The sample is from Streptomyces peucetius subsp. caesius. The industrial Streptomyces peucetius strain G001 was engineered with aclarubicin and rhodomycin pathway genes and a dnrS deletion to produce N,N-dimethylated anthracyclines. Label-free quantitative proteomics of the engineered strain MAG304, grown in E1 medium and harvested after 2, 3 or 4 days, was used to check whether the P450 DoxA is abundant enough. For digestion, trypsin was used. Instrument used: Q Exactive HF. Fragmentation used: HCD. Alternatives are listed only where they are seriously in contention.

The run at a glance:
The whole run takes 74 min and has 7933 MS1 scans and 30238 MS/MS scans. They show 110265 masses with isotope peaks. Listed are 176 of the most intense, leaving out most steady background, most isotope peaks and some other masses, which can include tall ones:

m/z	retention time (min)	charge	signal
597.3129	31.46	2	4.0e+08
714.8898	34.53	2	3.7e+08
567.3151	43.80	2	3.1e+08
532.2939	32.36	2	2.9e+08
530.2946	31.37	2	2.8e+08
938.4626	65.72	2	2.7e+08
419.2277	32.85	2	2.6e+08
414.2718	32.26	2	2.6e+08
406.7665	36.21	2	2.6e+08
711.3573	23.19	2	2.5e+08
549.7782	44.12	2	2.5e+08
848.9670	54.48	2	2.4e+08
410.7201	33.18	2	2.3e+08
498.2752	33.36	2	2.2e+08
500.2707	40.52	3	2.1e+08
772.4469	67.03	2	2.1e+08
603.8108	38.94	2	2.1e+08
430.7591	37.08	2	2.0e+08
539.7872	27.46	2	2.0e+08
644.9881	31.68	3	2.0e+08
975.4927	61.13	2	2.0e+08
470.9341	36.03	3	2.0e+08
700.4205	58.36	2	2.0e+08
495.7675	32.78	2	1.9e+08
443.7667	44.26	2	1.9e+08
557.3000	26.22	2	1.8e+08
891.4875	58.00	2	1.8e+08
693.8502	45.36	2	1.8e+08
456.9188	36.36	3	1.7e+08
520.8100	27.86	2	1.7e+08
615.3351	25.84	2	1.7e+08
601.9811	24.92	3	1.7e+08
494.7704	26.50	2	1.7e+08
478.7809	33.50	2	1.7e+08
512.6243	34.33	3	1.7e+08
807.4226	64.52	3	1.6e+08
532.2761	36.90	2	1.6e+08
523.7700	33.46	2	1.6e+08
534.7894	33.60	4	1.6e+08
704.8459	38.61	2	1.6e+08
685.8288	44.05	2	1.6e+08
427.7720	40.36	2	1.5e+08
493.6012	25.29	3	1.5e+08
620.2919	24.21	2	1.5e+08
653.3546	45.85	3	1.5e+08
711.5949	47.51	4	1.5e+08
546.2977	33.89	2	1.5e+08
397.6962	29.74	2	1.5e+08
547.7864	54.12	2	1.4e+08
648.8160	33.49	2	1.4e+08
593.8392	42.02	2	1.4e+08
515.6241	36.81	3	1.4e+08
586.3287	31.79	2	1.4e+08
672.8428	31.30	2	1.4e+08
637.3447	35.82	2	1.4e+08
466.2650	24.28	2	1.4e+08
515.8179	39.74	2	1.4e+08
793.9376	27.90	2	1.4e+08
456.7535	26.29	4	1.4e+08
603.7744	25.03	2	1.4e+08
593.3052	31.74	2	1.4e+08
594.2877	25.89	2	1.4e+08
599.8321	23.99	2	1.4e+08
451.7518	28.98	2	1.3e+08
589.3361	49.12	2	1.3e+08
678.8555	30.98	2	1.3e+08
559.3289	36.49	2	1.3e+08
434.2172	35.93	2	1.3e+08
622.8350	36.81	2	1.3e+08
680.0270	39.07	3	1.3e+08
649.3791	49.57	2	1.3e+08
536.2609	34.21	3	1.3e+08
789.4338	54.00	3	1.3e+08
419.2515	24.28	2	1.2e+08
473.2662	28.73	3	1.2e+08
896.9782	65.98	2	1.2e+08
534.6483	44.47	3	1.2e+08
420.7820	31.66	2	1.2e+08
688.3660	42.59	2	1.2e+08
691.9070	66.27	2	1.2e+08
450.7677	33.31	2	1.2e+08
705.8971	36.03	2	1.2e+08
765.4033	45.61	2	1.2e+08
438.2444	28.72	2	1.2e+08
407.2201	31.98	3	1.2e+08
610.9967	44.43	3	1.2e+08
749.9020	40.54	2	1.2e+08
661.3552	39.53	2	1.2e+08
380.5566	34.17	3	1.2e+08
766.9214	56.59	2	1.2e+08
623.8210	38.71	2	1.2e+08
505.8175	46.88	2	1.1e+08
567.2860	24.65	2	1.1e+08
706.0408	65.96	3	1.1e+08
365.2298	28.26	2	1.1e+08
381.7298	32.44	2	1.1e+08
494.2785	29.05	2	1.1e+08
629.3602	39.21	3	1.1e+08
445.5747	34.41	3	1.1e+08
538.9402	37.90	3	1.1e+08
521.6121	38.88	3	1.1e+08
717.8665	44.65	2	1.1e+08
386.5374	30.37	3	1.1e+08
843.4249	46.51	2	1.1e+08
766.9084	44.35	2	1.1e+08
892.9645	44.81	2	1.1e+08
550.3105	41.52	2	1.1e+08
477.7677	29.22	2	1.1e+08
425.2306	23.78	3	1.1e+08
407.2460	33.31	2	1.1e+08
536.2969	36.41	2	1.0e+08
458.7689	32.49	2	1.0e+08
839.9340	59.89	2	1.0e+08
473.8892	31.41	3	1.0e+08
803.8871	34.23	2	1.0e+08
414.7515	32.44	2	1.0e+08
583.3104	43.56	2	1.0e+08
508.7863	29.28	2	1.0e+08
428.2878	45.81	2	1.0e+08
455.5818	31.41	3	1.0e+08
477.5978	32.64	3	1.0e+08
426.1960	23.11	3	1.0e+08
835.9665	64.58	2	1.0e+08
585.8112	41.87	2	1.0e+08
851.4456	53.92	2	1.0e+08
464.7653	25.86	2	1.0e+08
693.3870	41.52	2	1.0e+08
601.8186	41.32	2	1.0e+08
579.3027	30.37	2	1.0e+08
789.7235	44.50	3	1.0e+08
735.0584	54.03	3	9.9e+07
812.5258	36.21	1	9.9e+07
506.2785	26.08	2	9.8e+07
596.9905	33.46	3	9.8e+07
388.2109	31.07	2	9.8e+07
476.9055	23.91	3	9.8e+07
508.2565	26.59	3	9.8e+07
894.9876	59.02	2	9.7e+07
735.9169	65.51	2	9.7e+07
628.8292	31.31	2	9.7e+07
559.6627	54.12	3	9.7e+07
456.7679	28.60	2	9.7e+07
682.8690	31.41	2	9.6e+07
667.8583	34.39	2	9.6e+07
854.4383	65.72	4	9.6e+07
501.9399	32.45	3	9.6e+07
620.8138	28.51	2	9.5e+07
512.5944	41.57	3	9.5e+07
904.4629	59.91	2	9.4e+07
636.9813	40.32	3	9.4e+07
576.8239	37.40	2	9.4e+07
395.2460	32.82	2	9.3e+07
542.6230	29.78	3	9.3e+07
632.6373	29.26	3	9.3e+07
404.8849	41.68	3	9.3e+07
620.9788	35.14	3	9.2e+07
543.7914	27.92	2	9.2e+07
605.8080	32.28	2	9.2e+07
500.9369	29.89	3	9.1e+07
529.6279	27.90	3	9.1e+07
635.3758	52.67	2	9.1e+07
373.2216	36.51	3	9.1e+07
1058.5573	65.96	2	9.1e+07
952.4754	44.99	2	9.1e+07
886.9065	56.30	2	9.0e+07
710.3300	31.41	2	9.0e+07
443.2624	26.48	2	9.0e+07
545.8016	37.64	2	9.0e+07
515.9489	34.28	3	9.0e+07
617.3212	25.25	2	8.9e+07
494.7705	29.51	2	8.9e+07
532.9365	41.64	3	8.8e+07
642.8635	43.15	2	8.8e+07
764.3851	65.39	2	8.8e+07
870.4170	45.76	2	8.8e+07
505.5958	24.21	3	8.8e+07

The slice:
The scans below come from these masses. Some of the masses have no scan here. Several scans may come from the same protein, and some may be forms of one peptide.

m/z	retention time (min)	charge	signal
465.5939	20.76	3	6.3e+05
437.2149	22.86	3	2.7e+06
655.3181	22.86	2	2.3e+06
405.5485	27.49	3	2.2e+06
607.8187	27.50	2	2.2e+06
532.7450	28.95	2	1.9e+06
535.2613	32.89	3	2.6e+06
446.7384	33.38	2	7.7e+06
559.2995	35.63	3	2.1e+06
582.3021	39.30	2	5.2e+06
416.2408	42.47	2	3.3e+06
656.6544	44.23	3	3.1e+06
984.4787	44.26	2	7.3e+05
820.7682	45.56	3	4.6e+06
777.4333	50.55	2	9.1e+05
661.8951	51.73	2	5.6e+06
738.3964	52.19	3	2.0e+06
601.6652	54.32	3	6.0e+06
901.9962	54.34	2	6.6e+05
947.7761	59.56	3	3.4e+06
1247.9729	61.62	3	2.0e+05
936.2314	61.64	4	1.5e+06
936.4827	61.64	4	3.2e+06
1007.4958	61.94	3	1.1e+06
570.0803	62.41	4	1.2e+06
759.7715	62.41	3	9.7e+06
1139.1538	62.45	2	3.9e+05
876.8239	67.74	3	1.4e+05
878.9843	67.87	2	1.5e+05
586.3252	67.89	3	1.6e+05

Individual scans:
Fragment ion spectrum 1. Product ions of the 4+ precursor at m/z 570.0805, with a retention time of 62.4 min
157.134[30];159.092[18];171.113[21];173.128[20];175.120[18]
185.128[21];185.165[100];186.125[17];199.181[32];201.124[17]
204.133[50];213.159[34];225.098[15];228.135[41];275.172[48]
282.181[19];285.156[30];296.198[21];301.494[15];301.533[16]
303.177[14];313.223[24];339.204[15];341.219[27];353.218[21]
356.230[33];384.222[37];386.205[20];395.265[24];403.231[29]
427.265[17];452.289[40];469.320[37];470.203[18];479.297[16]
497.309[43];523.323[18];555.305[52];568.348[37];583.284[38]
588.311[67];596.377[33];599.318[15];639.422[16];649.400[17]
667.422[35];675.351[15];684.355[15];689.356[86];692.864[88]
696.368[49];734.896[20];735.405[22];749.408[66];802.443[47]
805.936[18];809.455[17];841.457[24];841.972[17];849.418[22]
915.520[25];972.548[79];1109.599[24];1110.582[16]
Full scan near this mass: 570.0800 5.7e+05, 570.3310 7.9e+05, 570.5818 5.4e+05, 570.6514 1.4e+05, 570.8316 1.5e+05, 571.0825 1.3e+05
Best match: VLGGLGVAIISTSHGLLTGQQAGK
ID confidence: almost certain
Identified fragments:
157.134 AI-CO internal
171.113 LG internal
173.128 IS-CO internal
185.128 AI internal
185.165 a2
186.125 y2-H2O
201.124 IS internal
204.133 y2
213.159 b2
225.098 SH internal
228.135 LGG internal
275.172 y3
285.156 GGLG internal
341.219 LGGL internal
386.205 y4-NH3
403.231 y4
479.297 b6-H2O
497.309 b6
555.305 y11²⁺
588.311 y6
596.377 b7
639.422 a8
649.400 b8-H2O
667.422 b8
684.355 y14-NH3²⁺
689.356 y7
692.864 y14²⁺
749.408 y15²⁺
802.443 y8
805.936 y16²⁺
841.457 y17²⁺
915.520 y9
972.548 y10
1109.599 y11

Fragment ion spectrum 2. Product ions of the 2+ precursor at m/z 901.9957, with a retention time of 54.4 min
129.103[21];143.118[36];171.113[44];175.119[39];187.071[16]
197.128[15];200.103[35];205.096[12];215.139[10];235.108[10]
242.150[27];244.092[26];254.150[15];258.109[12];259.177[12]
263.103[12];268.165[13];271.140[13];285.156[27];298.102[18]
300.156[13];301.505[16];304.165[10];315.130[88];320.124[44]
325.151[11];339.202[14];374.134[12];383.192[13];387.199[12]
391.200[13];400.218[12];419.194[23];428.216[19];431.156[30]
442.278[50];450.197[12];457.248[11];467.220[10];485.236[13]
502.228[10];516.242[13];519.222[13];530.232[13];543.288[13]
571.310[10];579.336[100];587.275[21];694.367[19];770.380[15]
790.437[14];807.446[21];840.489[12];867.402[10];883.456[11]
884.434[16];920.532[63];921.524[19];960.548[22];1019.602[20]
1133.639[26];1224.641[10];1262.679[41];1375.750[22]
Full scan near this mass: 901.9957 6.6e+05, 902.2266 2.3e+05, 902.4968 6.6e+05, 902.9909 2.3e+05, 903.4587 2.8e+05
Best match: IGAGEIENVLLDHPAVR
ID confidence: almost certain
Protein: Acyl-CoA synthetase (OGH68_10980, A0ABY6I4R0)
Identified fragments:
143.118 a2
171.113 b2
175.119 y1
242.150 b3
258.109 AGE internal
268.165 PAV internal
300.156 GEI internal
315.130 GAGE internal
400.218 a5
428.216 b5
442.278 y4
579.336 y5
694.367 y6
807.446 y7
883.456 b9
920.532 y8
1019.602 y9
1133.639 y10
1224.641 b12
1262.679 y11
1375.750 y12

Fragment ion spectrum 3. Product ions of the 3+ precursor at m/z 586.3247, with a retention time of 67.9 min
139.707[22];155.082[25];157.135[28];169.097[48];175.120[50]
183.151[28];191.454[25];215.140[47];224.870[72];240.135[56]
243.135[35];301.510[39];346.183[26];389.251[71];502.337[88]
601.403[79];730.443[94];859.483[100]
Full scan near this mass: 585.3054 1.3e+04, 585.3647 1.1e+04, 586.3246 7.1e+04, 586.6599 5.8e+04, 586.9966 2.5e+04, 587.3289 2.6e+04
Best match: MAETLPAALEEVLTLR
ID confidence: highly likely
Identified fragments:
169.097 PA internal
175.120 y1
215.140 TL internal
240.135 PAA internal
243.135 LE internal
389.251 y3
502.337 y4
601.403 y5
730.443 y6
859.483 y7

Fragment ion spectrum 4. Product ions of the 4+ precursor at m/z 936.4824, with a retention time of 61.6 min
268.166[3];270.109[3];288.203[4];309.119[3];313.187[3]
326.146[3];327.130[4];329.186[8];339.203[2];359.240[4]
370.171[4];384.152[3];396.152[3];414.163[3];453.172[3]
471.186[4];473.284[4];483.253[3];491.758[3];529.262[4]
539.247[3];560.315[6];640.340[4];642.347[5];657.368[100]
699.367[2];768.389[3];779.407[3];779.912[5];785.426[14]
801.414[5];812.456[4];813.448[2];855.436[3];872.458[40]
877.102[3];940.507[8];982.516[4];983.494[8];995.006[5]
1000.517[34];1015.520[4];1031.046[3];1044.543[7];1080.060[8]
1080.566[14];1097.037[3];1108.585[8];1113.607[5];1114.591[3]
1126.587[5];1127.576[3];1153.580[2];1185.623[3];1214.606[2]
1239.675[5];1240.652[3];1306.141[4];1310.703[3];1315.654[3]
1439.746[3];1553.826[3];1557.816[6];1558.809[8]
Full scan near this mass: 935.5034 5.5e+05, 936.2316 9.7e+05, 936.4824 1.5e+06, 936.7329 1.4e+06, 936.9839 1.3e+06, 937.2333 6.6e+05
Best match: AKAEELGLQWIAEIGAHGNVAGPDNSLQSQPSNAIR at M+1
ID confidence: highly likely
Other candidates: AKAEELGLQWIAEIGAHGNVAGPDN[Deamidated]SLQSQPSNAIR [less likely]
Identified fragments (best match):
270.109 GPD internal
288.203 y2
327.130 PDN internal
329.186 y6²⁺
359.240 y3
370.171 PSNA internal
384.152 GPDN internal
414.163 PDNS internal
473.284 y4
483.253 PSNAI internal
491.758 y9-H2O²⁺
529.262 b5
560.315 y5
640.340 y6-NH3
642.347 b6
657.368 y6
699.367 b7
768.389 y23³⁺
785.426 y7
812.456 b8
855.436 y8-NH3
872.458 y8
877.102 b26³⁺
940.507 b9
982.516 y9-H2O
983.494 y9-NH3
995.006 b19²⁺
1000.517 y9
1044.543 b20²⁺
1080.060 b21²⁺
1080.566 b21²⁺ isotope
1108.585 b22²⁺
1113.607 y10
1126.587 b10
1214.606 b24²⁺
1239.675 b11
1306.141 b26-H2O²⁺
1310.703 b12
1439.746 b13

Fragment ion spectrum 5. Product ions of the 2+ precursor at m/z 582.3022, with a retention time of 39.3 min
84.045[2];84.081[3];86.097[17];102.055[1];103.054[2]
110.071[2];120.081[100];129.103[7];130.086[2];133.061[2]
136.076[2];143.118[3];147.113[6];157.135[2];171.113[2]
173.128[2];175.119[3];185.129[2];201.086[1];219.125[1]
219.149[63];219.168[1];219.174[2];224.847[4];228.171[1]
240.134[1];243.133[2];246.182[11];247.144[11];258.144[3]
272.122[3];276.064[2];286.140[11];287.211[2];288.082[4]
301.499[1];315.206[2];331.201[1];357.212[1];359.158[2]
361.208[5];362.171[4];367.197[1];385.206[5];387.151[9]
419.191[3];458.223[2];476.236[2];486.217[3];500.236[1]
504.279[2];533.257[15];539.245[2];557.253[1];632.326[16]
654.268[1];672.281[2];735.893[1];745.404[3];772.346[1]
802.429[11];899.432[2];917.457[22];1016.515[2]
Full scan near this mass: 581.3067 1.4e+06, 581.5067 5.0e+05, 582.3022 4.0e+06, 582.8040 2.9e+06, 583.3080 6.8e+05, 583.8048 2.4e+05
Best match: FVDGIVGDDVK
ID confidence: almost certain
Identified fragments:
84.081 imm. K-NH3
86.097 imm. L/I
120.081 imm. F
129.103 y1-H2O
130.086 y1-NH3
143.118 GI-CO internal
147.113 y1
171.113 GI internal
219.149 a2
228.171 y2-H2O
246.182 y2
247.144 b2
272.122 VDG internal
286.140 DGI internal
288.082 GDD internal
361.208 y3
362.171 b3
385.206 VDGI internal
387.151 VGDD internal
419.191 b4
458.223 y4-H2O
476.236 y4
533.257 y5
632.326 y6
745.404 y7
802.429 y8
917.457 y9
1016.515 y10

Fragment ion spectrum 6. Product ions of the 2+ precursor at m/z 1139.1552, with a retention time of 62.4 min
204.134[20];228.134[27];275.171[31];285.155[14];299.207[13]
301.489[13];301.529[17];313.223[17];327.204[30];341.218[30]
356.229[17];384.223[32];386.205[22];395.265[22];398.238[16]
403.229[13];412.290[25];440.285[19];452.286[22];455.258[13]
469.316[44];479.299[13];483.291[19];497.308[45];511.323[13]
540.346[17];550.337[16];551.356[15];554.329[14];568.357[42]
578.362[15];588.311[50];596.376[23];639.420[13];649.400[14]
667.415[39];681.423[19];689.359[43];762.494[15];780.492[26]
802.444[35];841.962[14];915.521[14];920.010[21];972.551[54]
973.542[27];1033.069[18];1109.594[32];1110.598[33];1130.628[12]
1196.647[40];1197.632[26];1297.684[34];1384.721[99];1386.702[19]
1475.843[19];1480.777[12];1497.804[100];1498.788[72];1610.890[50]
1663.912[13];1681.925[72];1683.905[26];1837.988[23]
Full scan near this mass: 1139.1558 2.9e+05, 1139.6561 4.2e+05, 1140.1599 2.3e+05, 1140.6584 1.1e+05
Same neutral mass as scan 1, at another charge and at about the same time. The peaks in common include scan 1's y3, y4, y6, y7, y8, y9, y10 and y11.
Best match: VLGGLGVAIISTSHGLLTGQQAGK
ID confidence: almost certain
Identified fragments:
204.134 y2
228.134 LGG internal
275.171 y3
285.155 GGLG internal
299.207 a4
327.204 b4
341.218 LGGL internal
386.205 y4-NH3
403.229 y4
412.290 a5
440.285 b5
469.316 a6
479.299 b6-H2O
497.308 b6
578.362 b7-H2O
588.311 y6
596.376 b7
639.420 a8
649.400 b8-H2O
667.415 b8
689.359 y7
762.494 b9-H2O
780.492 b9
802.444 y8
915.521 y9
972.551 y10
1033.069 y22²⁺
1109.594 y11
1110.598 y11 isotope
1130.628 precursor-NH3²⁺
1196.647 y12
1297.684 y13
1384.721 y14
1475.843 b16
1480.777 y15-NH3
1497.804 y15
1610.890 y16
1663.912 y17-H2O
1681.925 y17
1837.988 y19

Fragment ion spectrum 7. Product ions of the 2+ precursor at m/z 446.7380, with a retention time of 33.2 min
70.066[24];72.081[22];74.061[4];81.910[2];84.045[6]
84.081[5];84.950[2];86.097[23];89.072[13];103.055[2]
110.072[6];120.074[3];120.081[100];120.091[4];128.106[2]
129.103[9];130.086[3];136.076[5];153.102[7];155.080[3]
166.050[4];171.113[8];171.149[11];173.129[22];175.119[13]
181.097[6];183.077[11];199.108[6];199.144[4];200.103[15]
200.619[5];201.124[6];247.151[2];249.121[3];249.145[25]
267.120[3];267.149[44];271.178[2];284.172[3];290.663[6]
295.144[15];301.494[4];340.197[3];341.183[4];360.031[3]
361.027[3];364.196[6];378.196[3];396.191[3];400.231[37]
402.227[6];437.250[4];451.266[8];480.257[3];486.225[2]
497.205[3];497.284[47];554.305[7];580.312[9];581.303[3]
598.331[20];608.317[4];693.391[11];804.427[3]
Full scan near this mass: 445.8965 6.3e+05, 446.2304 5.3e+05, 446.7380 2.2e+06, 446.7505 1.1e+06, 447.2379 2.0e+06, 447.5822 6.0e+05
Best match: FFTPPAGR
ID confidence: almost certain
Identified fragments:
70.066 imm. P
74.061 imm. T
120.081 imm. F
171.113 TP-CO internal
175.119 y1
181.097 TP-H2O internal
199.108 TP internal
200.619 y4²⁺
249.145 y5²⁺
267.149 a2
290.663 y6-H2O²⁺
295.144 b2
364.196 y7-H2O²⁺
396.191 b3
400.231 y4
480.257 y5-NH3
497.284 y5
581.303 y6-NH3
598.331 y6

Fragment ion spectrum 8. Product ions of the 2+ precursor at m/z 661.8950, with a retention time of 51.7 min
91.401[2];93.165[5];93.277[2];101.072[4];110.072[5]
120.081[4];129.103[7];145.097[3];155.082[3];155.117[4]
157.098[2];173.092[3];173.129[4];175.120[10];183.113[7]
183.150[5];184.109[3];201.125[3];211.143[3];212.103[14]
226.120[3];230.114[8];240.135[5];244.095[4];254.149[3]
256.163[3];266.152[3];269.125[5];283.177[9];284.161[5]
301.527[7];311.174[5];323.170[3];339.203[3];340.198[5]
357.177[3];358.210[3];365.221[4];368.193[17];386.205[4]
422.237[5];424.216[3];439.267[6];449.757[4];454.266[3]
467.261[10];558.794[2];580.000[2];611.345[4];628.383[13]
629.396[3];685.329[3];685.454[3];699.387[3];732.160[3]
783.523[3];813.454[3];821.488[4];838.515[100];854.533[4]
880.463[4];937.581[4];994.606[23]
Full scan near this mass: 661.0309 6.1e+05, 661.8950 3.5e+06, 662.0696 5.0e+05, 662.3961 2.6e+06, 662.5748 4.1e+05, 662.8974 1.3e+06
Best match: AGTVGVPLPGVSLR
ID confidence: highly likely
Protein: Acyl-CoA synthetase (OGH68_10980, A0ABY6I4R0)
Identified fragments:
101.072 a2
129.103 VG-CO internal
155.082 PG internal
157.098 VG internal
173.129 TV-CO internal
175.120 y1
183.113 TV-H2O internal
183.150 PL-CO internal
201.125 TV internal
211.143 PL internal
212.103 b3-H2O
230.114 b3
254.149 GVP internal
311.174 b4-H2O
358.210 y3-NH3
365.221 PLPG internal
368.193 b5-H2O
386.205 b5
454.266 PGVSL internal
467.261 b6-H2O
628.383 y6
821.488 y8-NH3
838.515 y8
937.581 y9
994.606 y10

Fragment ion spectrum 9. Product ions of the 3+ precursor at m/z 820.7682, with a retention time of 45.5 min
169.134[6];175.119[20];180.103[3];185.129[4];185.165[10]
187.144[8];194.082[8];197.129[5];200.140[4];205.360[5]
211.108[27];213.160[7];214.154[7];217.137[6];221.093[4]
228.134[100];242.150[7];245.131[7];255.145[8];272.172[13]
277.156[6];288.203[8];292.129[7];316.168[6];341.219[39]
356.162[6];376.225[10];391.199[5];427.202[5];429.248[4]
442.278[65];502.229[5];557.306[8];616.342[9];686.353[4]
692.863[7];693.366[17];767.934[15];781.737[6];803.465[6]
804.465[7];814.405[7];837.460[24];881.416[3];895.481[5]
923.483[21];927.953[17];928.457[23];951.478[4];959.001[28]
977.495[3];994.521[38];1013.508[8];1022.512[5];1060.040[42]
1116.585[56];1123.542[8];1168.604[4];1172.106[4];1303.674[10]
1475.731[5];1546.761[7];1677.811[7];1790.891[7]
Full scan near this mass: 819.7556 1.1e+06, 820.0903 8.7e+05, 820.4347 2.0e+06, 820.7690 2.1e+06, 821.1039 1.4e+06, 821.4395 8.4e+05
Best match: VQLMAAGDTLRPLAAHQEDGIPR at M+1
ID confidence: almost certain
Identified fragments:
175.119 y1
185.129 LA internal
200.140 a2
211.108 b2-NH3
214.154 QL-CO internal
217.137 LM-CO internal
228.134 b2
242.150 QL internal
245.131 LM internal
255.145 y2-NH3
272.172 y2
316.168 LMA internal
341.219 b3
442.278 y4
557.306 y5
686.353 y6
814.405 y7
837.460 y15²⁺
923.483 y17²⁺
959.001 y18²⁺
994.521 y19²⁺
1022.512 y9
1060.040 y20²⁺
1116.585 y21²⁺
1172.106 y22-NH3²⁺
1303.674 y12

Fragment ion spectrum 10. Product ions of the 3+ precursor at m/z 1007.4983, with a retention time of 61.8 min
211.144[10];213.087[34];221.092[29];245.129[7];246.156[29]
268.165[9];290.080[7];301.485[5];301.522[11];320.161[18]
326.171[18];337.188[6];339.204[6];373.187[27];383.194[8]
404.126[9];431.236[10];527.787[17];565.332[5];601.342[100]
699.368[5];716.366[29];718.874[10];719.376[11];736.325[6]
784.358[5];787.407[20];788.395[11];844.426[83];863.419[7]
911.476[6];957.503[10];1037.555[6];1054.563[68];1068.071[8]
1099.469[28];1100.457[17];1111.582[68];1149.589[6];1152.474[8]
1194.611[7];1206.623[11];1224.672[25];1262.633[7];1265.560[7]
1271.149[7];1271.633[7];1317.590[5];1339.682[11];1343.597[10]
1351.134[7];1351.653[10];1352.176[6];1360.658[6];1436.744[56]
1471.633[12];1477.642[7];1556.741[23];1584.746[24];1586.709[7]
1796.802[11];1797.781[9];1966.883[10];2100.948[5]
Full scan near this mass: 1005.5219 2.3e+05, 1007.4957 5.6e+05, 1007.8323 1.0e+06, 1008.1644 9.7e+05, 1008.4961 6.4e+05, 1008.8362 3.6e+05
Best match: unidentified

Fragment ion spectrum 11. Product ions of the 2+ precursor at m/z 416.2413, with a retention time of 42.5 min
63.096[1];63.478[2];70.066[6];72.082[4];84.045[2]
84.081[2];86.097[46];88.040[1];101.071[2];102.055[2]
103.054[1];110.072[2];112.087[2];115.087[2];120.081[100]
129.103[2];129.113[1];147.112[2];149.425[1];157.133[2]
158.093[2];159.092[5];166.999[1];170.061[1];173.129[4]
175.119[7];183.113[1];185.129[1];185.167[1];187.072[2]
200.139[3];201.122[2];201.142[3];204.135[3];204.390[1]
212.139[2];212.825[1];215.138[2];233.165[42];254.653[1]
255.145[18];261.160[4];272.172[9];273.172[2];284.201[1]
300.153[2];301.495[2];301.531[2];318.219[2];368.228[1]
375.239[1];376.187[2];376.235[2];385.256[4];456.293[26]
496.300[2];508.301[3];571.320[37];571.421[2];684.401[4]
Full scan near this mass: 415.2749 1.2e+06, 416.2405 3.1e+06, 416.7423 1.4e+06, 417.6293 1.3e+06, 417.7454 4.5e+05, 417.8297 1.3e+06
Best match: FLDALPR
ID confidence: almost certain
Protein: Acyl-CoA synthetase (OGH68_10980, A0ABY6I4R0)
Identified fragments:
70.066 imm. P
86.097 imm. L/I
88.040 imm. D
112.087 imm. R-NH3
120.081 imm. F
129.113 imm. R
157.133 AL-CO internal
158.093 y1-NH3
175.119 y1
185.129 AL internal
187.072 DA internal
233.165 a2
255.145 y2-NH3
261.160 b2
272.172 y2
300.153 LDA internal
368.228 y3-NH3
376.187 b3
385.256 y3
456.293 y4
571.320 y5
684.401 y6

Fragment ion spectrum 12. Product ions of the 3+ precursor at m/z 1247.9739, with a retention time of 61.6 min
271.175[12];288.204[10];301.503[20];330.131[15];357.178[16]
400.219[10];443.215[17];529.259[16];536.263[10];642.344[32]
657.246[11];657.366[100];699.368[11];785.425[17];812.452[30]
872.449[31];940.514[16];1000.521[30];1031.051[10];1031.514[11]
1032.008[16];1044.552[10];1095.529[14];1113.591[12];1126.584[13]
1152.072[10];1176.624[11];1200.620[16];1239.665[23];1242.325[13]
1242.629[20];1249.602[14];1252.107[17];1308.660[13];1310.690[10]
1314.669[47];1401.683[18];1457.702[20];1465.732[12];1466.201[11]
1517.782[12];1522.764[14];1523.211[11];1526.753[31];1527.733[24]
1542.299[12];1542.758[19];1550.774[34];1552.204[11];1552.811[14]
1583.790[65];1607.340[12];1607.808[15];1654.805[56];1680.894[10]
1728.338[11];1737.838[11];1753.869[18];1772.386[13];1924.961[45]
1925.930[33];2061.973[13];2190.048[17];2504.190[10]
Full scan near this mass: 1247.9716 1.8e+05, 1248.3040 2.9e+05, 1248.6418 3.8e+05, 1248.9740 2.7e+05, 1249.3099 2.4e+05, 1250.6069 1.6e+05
Best match: AKAEELGLQWIAEIGAHGNVAGPDNSLQSQPSNAIR
ID confidence: almost certain
Identified fragments:
271.175 b3
288.204 y2
330.131 AEE internal
400.219 b4
443.215 AEEL internal
529.259 b5
642.344 b6
657.366 y6
699.368 b7
785.425 y7
812.452 b8
872.449 y8
940.514 b9
1000.521 y9
1031.514 y20²⁺
1032.008 y20²⁺ isotope
1044.552 b20²⁺
1095.529 y22²⁺
1113.591 y10
1126.584 b10
1152.072 y23²⁺
1200.620 y11
1239.665 b11
1252.107 y25²⁺
1308.660 y26²⁺
1310.690 b12
1314.669 y12
1401.683 y27²⁺
1465.732 y28²⁺
1526.753 y14
1542.299 y30-NH3²⁺
1550.774 y30²⁺
1552.811 b14
1583.790 y15
1607.340 y31²⁺
1654.805 y16
1680.894 b16
1753.869 y17
1924.961 y19
2061.973 y20
2190.048 y22

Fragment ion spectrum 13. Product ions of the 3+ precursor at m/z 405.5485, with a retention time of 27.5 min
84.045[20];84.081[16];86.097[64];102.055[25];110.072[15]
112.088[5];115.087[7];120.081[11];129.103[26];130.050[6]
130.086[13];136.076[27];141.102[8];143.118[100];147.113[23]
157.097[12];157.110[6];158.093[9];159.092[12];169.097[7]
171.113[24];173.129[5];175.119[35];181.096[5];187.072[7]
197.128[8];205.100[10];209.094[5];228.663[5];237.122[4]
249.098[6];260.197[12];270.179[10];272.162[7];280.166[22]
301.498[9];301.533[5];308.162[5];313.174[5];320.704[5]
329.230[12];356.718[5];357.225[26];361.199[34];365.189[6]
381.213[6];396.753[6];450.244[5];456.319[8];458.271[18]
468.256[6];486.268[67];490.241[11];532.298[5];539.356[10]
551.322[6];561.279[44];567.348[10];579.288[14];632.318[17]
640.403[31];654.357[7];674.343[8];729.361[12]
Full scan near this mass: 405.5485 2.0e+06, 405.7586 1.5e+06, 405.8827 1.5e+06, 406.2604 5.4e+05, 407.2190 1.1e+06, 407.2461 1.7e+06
Best match: RTVEPAAEWR
ID confidence: almost certain
Identified fragments:
84.045 imm. E-H2O
102.055 imm. E
112.088 imm. R-NH3
157.110 y1-H2O
158.093 y1-NH3
159.092 imm. W
175.119 y1
329.230 a3
357.225 b3
361.199 y2
365.189 y6²⁺
458.271 a4
468.256 b4-H2O
486.268 b4
490.241 y3
561.279 y4
632.318 y5
654.357 b6

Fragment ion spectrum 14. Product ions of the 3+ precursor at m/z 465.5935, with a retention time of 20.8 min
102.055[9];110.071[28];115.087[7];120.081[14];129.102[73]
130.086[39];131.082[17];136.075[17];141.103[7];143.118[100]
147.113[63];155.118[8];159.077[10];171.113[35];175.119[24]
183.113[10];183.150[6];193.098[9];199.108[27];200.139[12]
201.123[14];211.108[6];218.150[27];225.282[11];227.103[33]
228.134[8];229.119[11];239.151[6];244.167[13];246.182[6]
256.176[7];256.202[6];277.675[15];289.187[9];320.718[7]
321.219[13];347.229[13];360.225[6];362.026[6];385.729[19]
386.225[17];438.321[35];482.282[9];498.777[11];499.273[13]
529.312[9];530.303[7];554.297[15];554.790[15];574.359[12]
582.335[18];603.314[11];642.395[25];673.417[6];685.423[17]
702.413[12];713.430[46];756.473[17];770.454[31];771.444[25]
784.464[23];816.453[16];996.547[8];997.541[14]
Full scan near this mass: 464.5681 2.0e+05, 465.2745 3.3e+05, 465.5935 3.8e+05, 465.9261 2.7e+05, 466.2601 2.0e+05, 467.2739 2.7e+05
Best match: VAVEPEPAKNAAAK
ID confidence: almost certain
Identified fragments:
102.055 imm. E
129.102 y1-H2O
130.086 y1-NH3
143.118 a2
147.113 y1
171.113 b2
200.139 y2-H2O
201.123 y2-NH3
218.150 y2
289.187 y3
360.225 y4
385.729 y8²⁺
498.777 y10²⁺
554.297 y11-H2O²⁺
554.790 y11-NH3²⁺
770.454 y8
996.547 y10

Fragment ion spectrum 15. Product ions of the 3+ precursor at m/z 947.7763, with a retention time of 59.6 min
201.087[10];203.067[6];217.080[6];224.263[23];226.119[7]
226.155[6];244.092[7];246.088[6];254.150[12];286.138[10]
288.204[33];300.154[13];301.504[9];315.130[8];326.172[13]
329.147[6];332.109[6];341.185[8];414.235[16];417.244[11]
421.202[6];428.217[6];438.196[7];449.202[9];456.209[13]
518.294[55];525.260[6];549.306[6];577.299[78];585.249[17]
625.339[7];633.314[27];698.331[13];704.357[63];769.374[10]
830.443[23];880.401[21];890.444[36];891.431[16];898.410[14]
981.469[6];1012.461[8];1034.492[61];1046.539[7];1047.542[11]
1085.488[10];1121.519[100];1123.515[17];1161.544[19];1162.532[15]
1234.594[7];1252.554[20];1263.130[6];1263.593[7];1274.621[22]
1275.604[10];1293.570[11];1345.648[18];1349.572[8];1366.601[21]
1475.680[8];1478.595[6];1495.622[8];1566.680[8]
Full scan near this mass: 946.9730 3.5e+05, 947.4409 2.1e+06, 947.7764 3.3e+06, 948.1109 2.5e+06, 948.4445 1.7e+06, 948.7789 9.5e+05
Best match: KN[Deamidated]GLYPGVSDELAENMSSGWADTELR at M+1
ID confidence: highly likely
Identified fragments:
201.087 AE internal
203.067 SD internal
217.080 DT internal
226.119 b2-H2O
244.092 EN internal
254.150 PGV internal
286.138 N[Deamidated]GL internal
288.204 y2
315.130 AEN internal
332.109 SDE internal
414.235 b4
417.244 y3
428.217 LAEN internal
449.202 N[Deamidated]GLY internal
456.209 PGVSD internal
518.294 y4
549.306 a5
577.299 b5
585.249 PGVSDE internal
633.314 y5
704.357 y6
830.443 b8
890.444 y7
1034.492 y9
1121.519 y10
1123.515 y21-H2O²⁺
1161.544 b11
1252.554 y11
1274.621 b12
1345.648 b13
1349.572 y12-NH3
1366.601 y12
1478.595 y13-NH3
1495.622 y13
1566.680 y14

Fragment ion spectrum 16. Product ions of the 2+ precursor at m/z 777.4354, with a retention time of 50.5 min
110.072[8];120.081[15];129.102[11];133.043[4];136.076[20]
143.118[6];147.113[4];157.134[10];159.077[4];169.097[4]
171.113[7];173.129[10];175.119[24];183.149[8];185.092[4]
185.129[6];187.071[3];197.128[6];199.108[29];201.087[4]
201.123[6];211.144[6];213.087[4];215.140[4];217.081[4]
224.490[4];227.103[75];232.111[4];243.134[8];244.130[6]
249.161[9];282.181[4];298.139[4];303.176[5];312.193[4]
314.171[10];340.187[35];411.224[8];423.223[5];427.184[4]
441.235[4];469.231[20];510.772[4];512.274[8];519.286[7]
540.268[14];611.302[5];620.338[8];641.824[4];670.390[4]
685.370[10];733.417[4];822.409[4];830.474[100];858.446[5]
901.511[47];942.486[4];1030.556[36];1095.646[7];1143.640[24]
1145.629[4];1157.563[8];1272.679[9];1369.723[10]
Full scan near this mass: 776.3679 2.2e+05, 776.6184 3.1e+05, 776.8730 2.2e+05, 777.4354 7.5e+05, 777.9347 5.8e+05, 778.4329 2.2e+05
Best match: ALPELEAPITGSSIR
ID confidence: almost certain
Identified fragments:
157.134 a2
159.077 TG internal
169.097 AP internal
173.129 SI-CO internal
175.119 y1
183.149 LP-CO internal
185.129 b2
197.128 IT-H2O internal
199.108 PE-CO internal
201.087 EA internal
201.123 SI internal
211.144 LP internal
215.140 IT internal
227.103 PE internal
243.134 EL internal
282.181 b3
298.139 EAP internal
312.193 PIT internal
314.171 LEA internal
340.187 LPE internal
411.224 b4
469.231 PELE internal
519.286 y5
540.268 PELEA internal
620.338 y6
685.370 y13²⁺
733.417 y7
830.474 y8
901.511 y9
1030.556 y10
1143.640 y11
1272.679 y12
1369.723 y13

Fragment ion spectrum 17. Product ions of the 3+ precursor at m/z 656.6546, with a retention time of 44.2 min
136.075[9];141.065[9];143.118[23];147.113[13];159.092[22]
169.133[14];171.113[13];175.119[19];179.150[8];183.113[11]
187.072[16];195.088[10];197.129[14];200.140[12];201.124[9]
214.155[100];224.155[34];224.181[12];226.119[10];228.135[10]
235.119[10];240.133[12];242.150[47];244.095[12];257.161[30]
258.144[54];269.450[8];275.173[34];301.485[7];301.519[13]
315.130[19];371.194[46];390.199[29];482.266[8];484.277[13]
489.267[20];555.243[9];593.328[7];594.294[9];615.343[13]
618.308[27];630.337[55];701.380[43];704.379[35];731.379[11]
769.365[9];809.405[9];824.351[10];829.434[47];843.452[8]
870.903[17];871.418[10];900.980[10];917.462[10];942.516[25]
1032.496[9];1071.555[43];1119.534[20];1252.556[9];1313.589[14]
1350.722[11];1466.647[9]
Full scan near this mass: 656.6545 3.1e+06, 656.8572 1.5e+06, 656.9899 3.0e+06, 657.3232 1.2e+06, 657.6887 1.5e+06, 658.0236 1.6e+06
Best match: AGVGEQLGHSDWLEVDQK
ID confidence: almost certain
Identified fragments:
147.113 y1
159.092 imm. W
200.140 a3
228.135 b3
257.161 y2-H2O
258.144 y2-NH3
275.173 y2
315.130 GEQ internal
371.194 EQL internal
390.199 y3
489.267 y4
618.308 y5
769.365 y13-NH3²⁺
870.903 y15²⁺
917.462 y7
1032.496 y8
1119.534 y9
1313.589 y11

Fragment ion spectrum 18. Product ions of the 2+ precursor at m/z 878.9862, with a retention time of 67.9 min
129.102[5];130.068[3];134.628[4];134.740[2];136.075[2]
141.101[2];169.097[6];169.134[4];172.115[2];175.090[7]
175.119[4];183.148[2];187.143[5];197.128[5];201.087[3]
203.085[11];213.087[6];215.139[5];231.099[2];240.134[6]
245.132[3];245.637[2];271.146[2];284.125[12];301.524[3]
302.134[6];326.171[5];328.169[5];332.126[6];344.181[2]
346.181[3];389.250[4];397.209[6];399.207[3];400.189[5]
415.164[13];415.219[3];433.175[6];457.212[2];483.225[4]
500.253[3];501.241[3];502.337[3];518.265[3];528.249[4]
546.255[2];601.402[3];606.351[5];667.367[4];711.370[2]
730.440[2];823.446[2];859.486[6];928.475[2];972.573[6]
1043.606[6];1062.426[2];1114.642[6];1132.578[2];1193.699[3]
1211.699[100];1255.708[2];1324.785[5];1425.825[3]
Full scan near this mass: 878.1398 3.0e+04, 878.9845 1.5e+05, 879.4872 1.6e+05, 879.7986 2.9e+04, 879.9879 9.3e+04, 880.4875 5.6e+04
Same neutral mass as scan 3, in a different charge state and at about the same time. The peaks in common include scan 3's y1, y3, y4, y5, y6 and y7.
Best match: MAETLPAALEEVLTLR
ID confidence: highly likely
Identified fragments:
141.101 PA-CO internal
169.097 PA internal
175.090 a2
175.119 y1
187.143 TL-CO internal
197.128 TL-H2O internal
201.087 AE internal
203.085 b2
213.087 ET-H2O internal
215.139 TL internal
231.099 ET internal
240.134 PAA internal
284.125 AET-H2O internal
302.134 AET internal
326.171 ETL-H2O internal
332.126 b3
344.181 ETL internal
389.250 y3
415.164 b4-H2O
415.219 AETL internal
433.175 b4
502.337 y4
518.265 a5
528.249 b5-H2O
546.255 b5
601.402 y5
606.351 y11²⁺
730.440 y6
859.486 y7
972.573 y8
1043.606 y9
1114.642 y10
1193.699 y11-H2O
1211.699 y11
1324.785 y12
1425.825 y13

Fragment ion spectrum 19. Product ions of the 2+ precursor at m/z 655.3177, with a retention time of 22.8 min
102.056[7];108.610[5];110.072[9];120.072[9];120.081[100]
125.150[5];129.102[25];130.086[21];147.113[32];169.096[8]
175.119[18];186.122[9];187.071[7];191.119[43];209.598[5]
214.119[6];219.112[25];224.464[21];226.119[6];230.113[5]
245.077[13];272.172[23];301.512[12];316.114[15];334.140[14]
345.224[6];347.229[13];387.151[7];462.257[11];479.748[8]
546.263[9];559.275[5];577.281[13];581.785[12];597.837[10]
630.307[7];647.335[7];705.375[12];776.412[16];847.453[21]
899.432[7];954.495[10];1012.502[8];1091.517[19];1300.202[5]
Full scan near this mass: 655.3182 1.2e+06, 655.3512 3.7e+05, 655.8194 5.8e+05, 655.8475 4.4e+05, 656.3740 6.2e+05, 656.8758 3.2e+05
Best match: FADEAAKDDSIK
ID confidence: almost certain
Identified fragments:
102.056 imm. E
120.081 imm. F
129.102 y1-H2O
130.086 y1-NH3
147.113 y1
187.071 AD internal
191.119 a2
219.112 b2
245.077 DE internal
316.114 ADE internal
334.140 b3
347.229 y3
387.151 ADEA internal
462.257 y4
479.748 y9-H2O²⁺
546.263 y10²⁺
559.275 y5-H2O
577.281 y5
581.785 y11²⁺
705.375 y6
776.412 y7
847.453 y8
1091.517 y10

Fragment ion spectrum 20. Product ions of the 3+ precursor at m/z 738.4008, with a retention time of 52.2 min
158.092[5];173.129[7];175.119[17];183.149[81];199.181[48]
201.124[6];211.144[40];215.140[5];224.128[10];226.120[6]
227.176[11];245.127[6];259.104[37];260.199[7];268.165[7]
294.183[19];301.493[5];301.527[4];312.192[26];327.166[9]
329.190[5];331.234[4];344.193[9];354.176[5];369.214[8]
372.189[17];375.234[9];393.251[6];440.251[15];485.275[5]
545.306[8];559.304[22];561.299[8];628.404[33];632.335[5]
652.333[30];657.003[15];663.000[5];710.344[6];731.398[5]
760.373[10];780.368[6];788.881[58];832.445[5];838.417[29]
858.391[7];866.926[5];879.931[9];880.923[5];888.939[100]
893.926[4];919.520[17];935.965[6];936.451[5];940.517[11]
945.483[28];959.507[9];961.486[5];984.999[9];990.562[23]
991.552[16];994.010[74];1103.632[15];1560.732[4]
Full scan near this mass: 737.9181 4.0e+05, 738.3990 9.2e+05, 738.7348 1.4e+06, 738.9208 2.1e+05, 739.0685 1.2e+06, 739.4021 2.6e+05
Best match: LIPLTVGTDADRESLAGELSR
ID confidence: almost certain
Identified fragments:
158.092 y1-NH3
173.129 TV-CO internal
175.119 y1
183.149 IP-CO internal
199.181 a2
201.124 TV internal
211.144 IP internal
215.140 LT internal
227.176 b2
245.127 y2-NH3
294.183 PLT-H2O internal
312.192 PLT internal
375.234 y3
559.304 y10²⁺
561.299 y5
632.335 y6
652.333 y12²⁺
760.373 y14²⁺
780.368 y15-NH3²⁺
788.881 y15²⁺
832.445 y8
838.417 y16²⁺
879.931 y17-H2O²⁺
888.939 y17²⁺
945.483 y18²⁺
961.486 y9
984.999 y19-H2O²⁺
994.010 y19²⁺

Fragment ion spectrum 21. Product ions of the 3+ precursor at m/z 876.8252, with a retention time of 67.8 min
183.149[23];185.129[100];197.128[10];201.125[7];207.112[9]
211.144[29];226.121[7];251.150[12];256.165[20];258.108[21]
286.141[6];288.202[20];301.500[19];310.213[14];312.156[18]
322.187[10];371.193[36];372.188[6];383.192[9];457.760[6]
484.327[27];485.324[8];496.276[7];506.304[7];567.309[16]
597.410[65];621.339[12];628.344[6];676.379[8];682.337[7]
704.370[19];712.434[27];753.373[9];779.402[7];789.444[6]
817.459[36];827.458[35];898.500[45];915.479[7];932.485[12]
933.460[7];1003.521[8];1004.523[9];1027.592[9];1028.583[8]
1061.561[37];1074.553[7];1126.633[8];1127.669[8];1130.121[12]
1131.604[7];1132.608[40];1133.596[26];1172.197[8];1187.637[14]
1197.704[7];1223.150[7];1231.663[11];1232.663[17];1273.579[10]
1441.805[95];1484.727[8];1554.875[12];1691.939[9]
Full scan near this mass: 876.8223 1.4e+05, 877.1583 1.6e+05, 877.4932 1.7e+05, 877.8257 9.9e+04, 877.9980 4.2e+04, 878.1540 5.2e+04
Best match: LAADPVDALAHLPLVAYADDLPIVR
ID confidence: highly likely
Identified fragments:
183.149 LP-CO internal
185.129 b2
197.128 PV internal
211.144 LP internal
251.150 HL internal
256.165 b3
258.108 AAD internal
286.141 VDA internal
310.213 PLV internal
312.156 DPV internal
322.187 LAH internal
371.193 b4
383.192 ADPV internal
484.327 y4
496.276 PVDAL internal
567.309 b6
597.410 y5
682.337 b7
712.434 y6
753.373 b8
827.458 y7
898.500 y8
1061.561 y9
1074.553 b11
1132.608 y10
1187.637 b12
1231.663 y11
1441.805 y13
1554.875 y14
1691.939 y15

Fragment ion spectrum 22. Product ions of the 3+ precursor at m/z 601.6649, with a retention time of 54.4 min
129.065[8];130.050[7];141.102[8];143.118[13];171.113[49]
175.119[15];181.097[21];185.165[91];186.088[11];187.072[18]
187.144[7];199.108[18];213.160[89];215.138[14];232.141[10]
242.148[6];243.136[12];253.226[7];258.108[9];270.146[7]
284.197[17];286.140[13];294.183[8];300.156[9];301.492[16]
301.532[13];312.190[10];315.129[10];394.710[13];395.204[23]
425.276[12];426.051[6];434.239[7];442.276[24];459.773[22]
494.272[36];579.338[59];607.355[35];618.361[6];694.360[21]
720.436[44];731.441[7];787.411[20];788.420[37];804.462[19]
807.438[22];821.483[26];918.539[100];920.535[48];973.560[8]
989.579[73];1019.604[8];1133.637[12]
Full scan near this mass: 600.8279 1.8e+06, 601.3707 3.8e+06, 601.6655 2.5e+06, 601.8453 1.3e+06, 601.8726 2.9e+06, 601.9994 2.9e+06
The same neutral mass as scan 2, in a different charge state and at about the same time. Recurring here: scan 2's y1, y4, y5, y6, y7, y8, y9 and y10.
Best match: IGAGEIENVLLDHPAVR
ID confidence: almost certain
Protein: Acyl-CoA synthetase (OGH68_10980, A0ABY6I4R0)
Identified fragments:
143.118 a2
171.113 b2
175.119 y1
186.088 GAG internal
242.148 b3
258.108 AGE internal
300.156 GEI internal
315.129 GAGE internal
442.276 y4
579.338 y5
694.360 y6
807.438 y7
920.535 y8
1019.604 y9
1133.637 y10
Probable co-eluting peptide: VLAPTLLVYGR (2+), giving b2 213.160, y2 232.141, b3 284.197, y3 395.204, y4 494.272, y5 607.355, y6 720.436, y7 821.483, y8 918.539, y9 989.579

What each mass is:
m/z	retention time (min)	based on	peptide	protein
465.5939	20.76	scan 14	VAVEPEPAKNAAAK	-
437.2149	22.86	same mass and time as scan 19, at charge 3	FADEAAKDDSIK	-
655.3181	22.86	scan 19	FADEAAKDDSIK	-
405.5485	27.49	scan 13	RTVEPAAEWR	-
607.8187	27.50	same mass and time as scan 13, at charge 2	RTVEPAAEWR	-
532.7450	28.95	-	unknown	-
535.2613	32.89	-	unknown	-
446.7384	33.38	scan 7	FFTPPAGR	-
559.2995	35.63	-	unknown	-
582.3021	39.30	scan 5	FVDGIVGDDVK	-
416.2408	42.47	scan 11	FLDALPR	Acyl-CoA synthetase (A0ABY6I4R0)
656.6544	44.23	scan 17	AGVGEQLGHSDWLEVDQK	-
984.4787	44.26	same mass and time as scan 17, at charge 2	AGVGEQLGHSDWLEVDQK	-
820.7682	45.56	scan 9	VQLMAAGDTLRPLAAHQEDGIPR at M+1	-
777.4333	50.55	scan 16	ALPELEAPITGSSIR	-
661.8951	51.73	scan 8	AGTVGVPLPGVSLR	Acyl-CoA synthetase (A0ABY6I4R0)
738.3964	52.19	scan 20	LIPLTVGTDADRESLAGELSR	-
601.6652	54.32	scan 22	IGAGEIENVLLDHPAVR	Acyl-CoA synthetase (A0ABY6I4R0)
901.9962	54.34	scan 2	IGAGEIENVLLDHPAVR	Acyl-CoA synthetase (A0ABY6I4R0)
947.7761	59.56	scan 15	KN[Deamidated]GLYPGVSDELAENMSSGWADTELR at M+1	-
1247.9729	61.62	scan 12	AKAEELGLQWIAEIGAHGNVAGPDNSLQSQPSNAIR	-
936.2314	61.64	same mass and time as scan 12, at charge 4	AKAEELGLQWIAEIGAHGNVAGPDNSLQSQPSNAIR	-
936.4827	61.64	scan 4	AKAEELGLQWIAEIGAHGNVAGPDNSLQSQPSNAIR at M+1	-
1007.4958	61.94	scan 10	unknown	-
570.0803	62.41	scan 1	VLGGLGVAIISTSHGLLTGQQAGK	-
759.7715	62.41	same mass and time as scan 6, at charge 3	VLGGLGVAIISTSHGLLTGQQAGK	-
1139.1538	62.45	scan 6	VLGGLGVAIISTSHGLLTGQQAGK	-
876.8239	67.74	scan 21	LAADPVDALAHLPLVAYADDLPIVR	-
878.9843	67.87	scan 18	MAETLPAALEEVLTLR	-
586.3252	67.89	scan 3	MAETLPAALEEVLTLR	-

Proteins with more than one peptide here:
- Scans 2, 8, 11 and 22: 3 peptides of Acyl-CoA synthetase (OGH68_10980, A0ABY6I4R0). These scans cover residues 301-314, 393-409 and 462-468 of its 481 residues.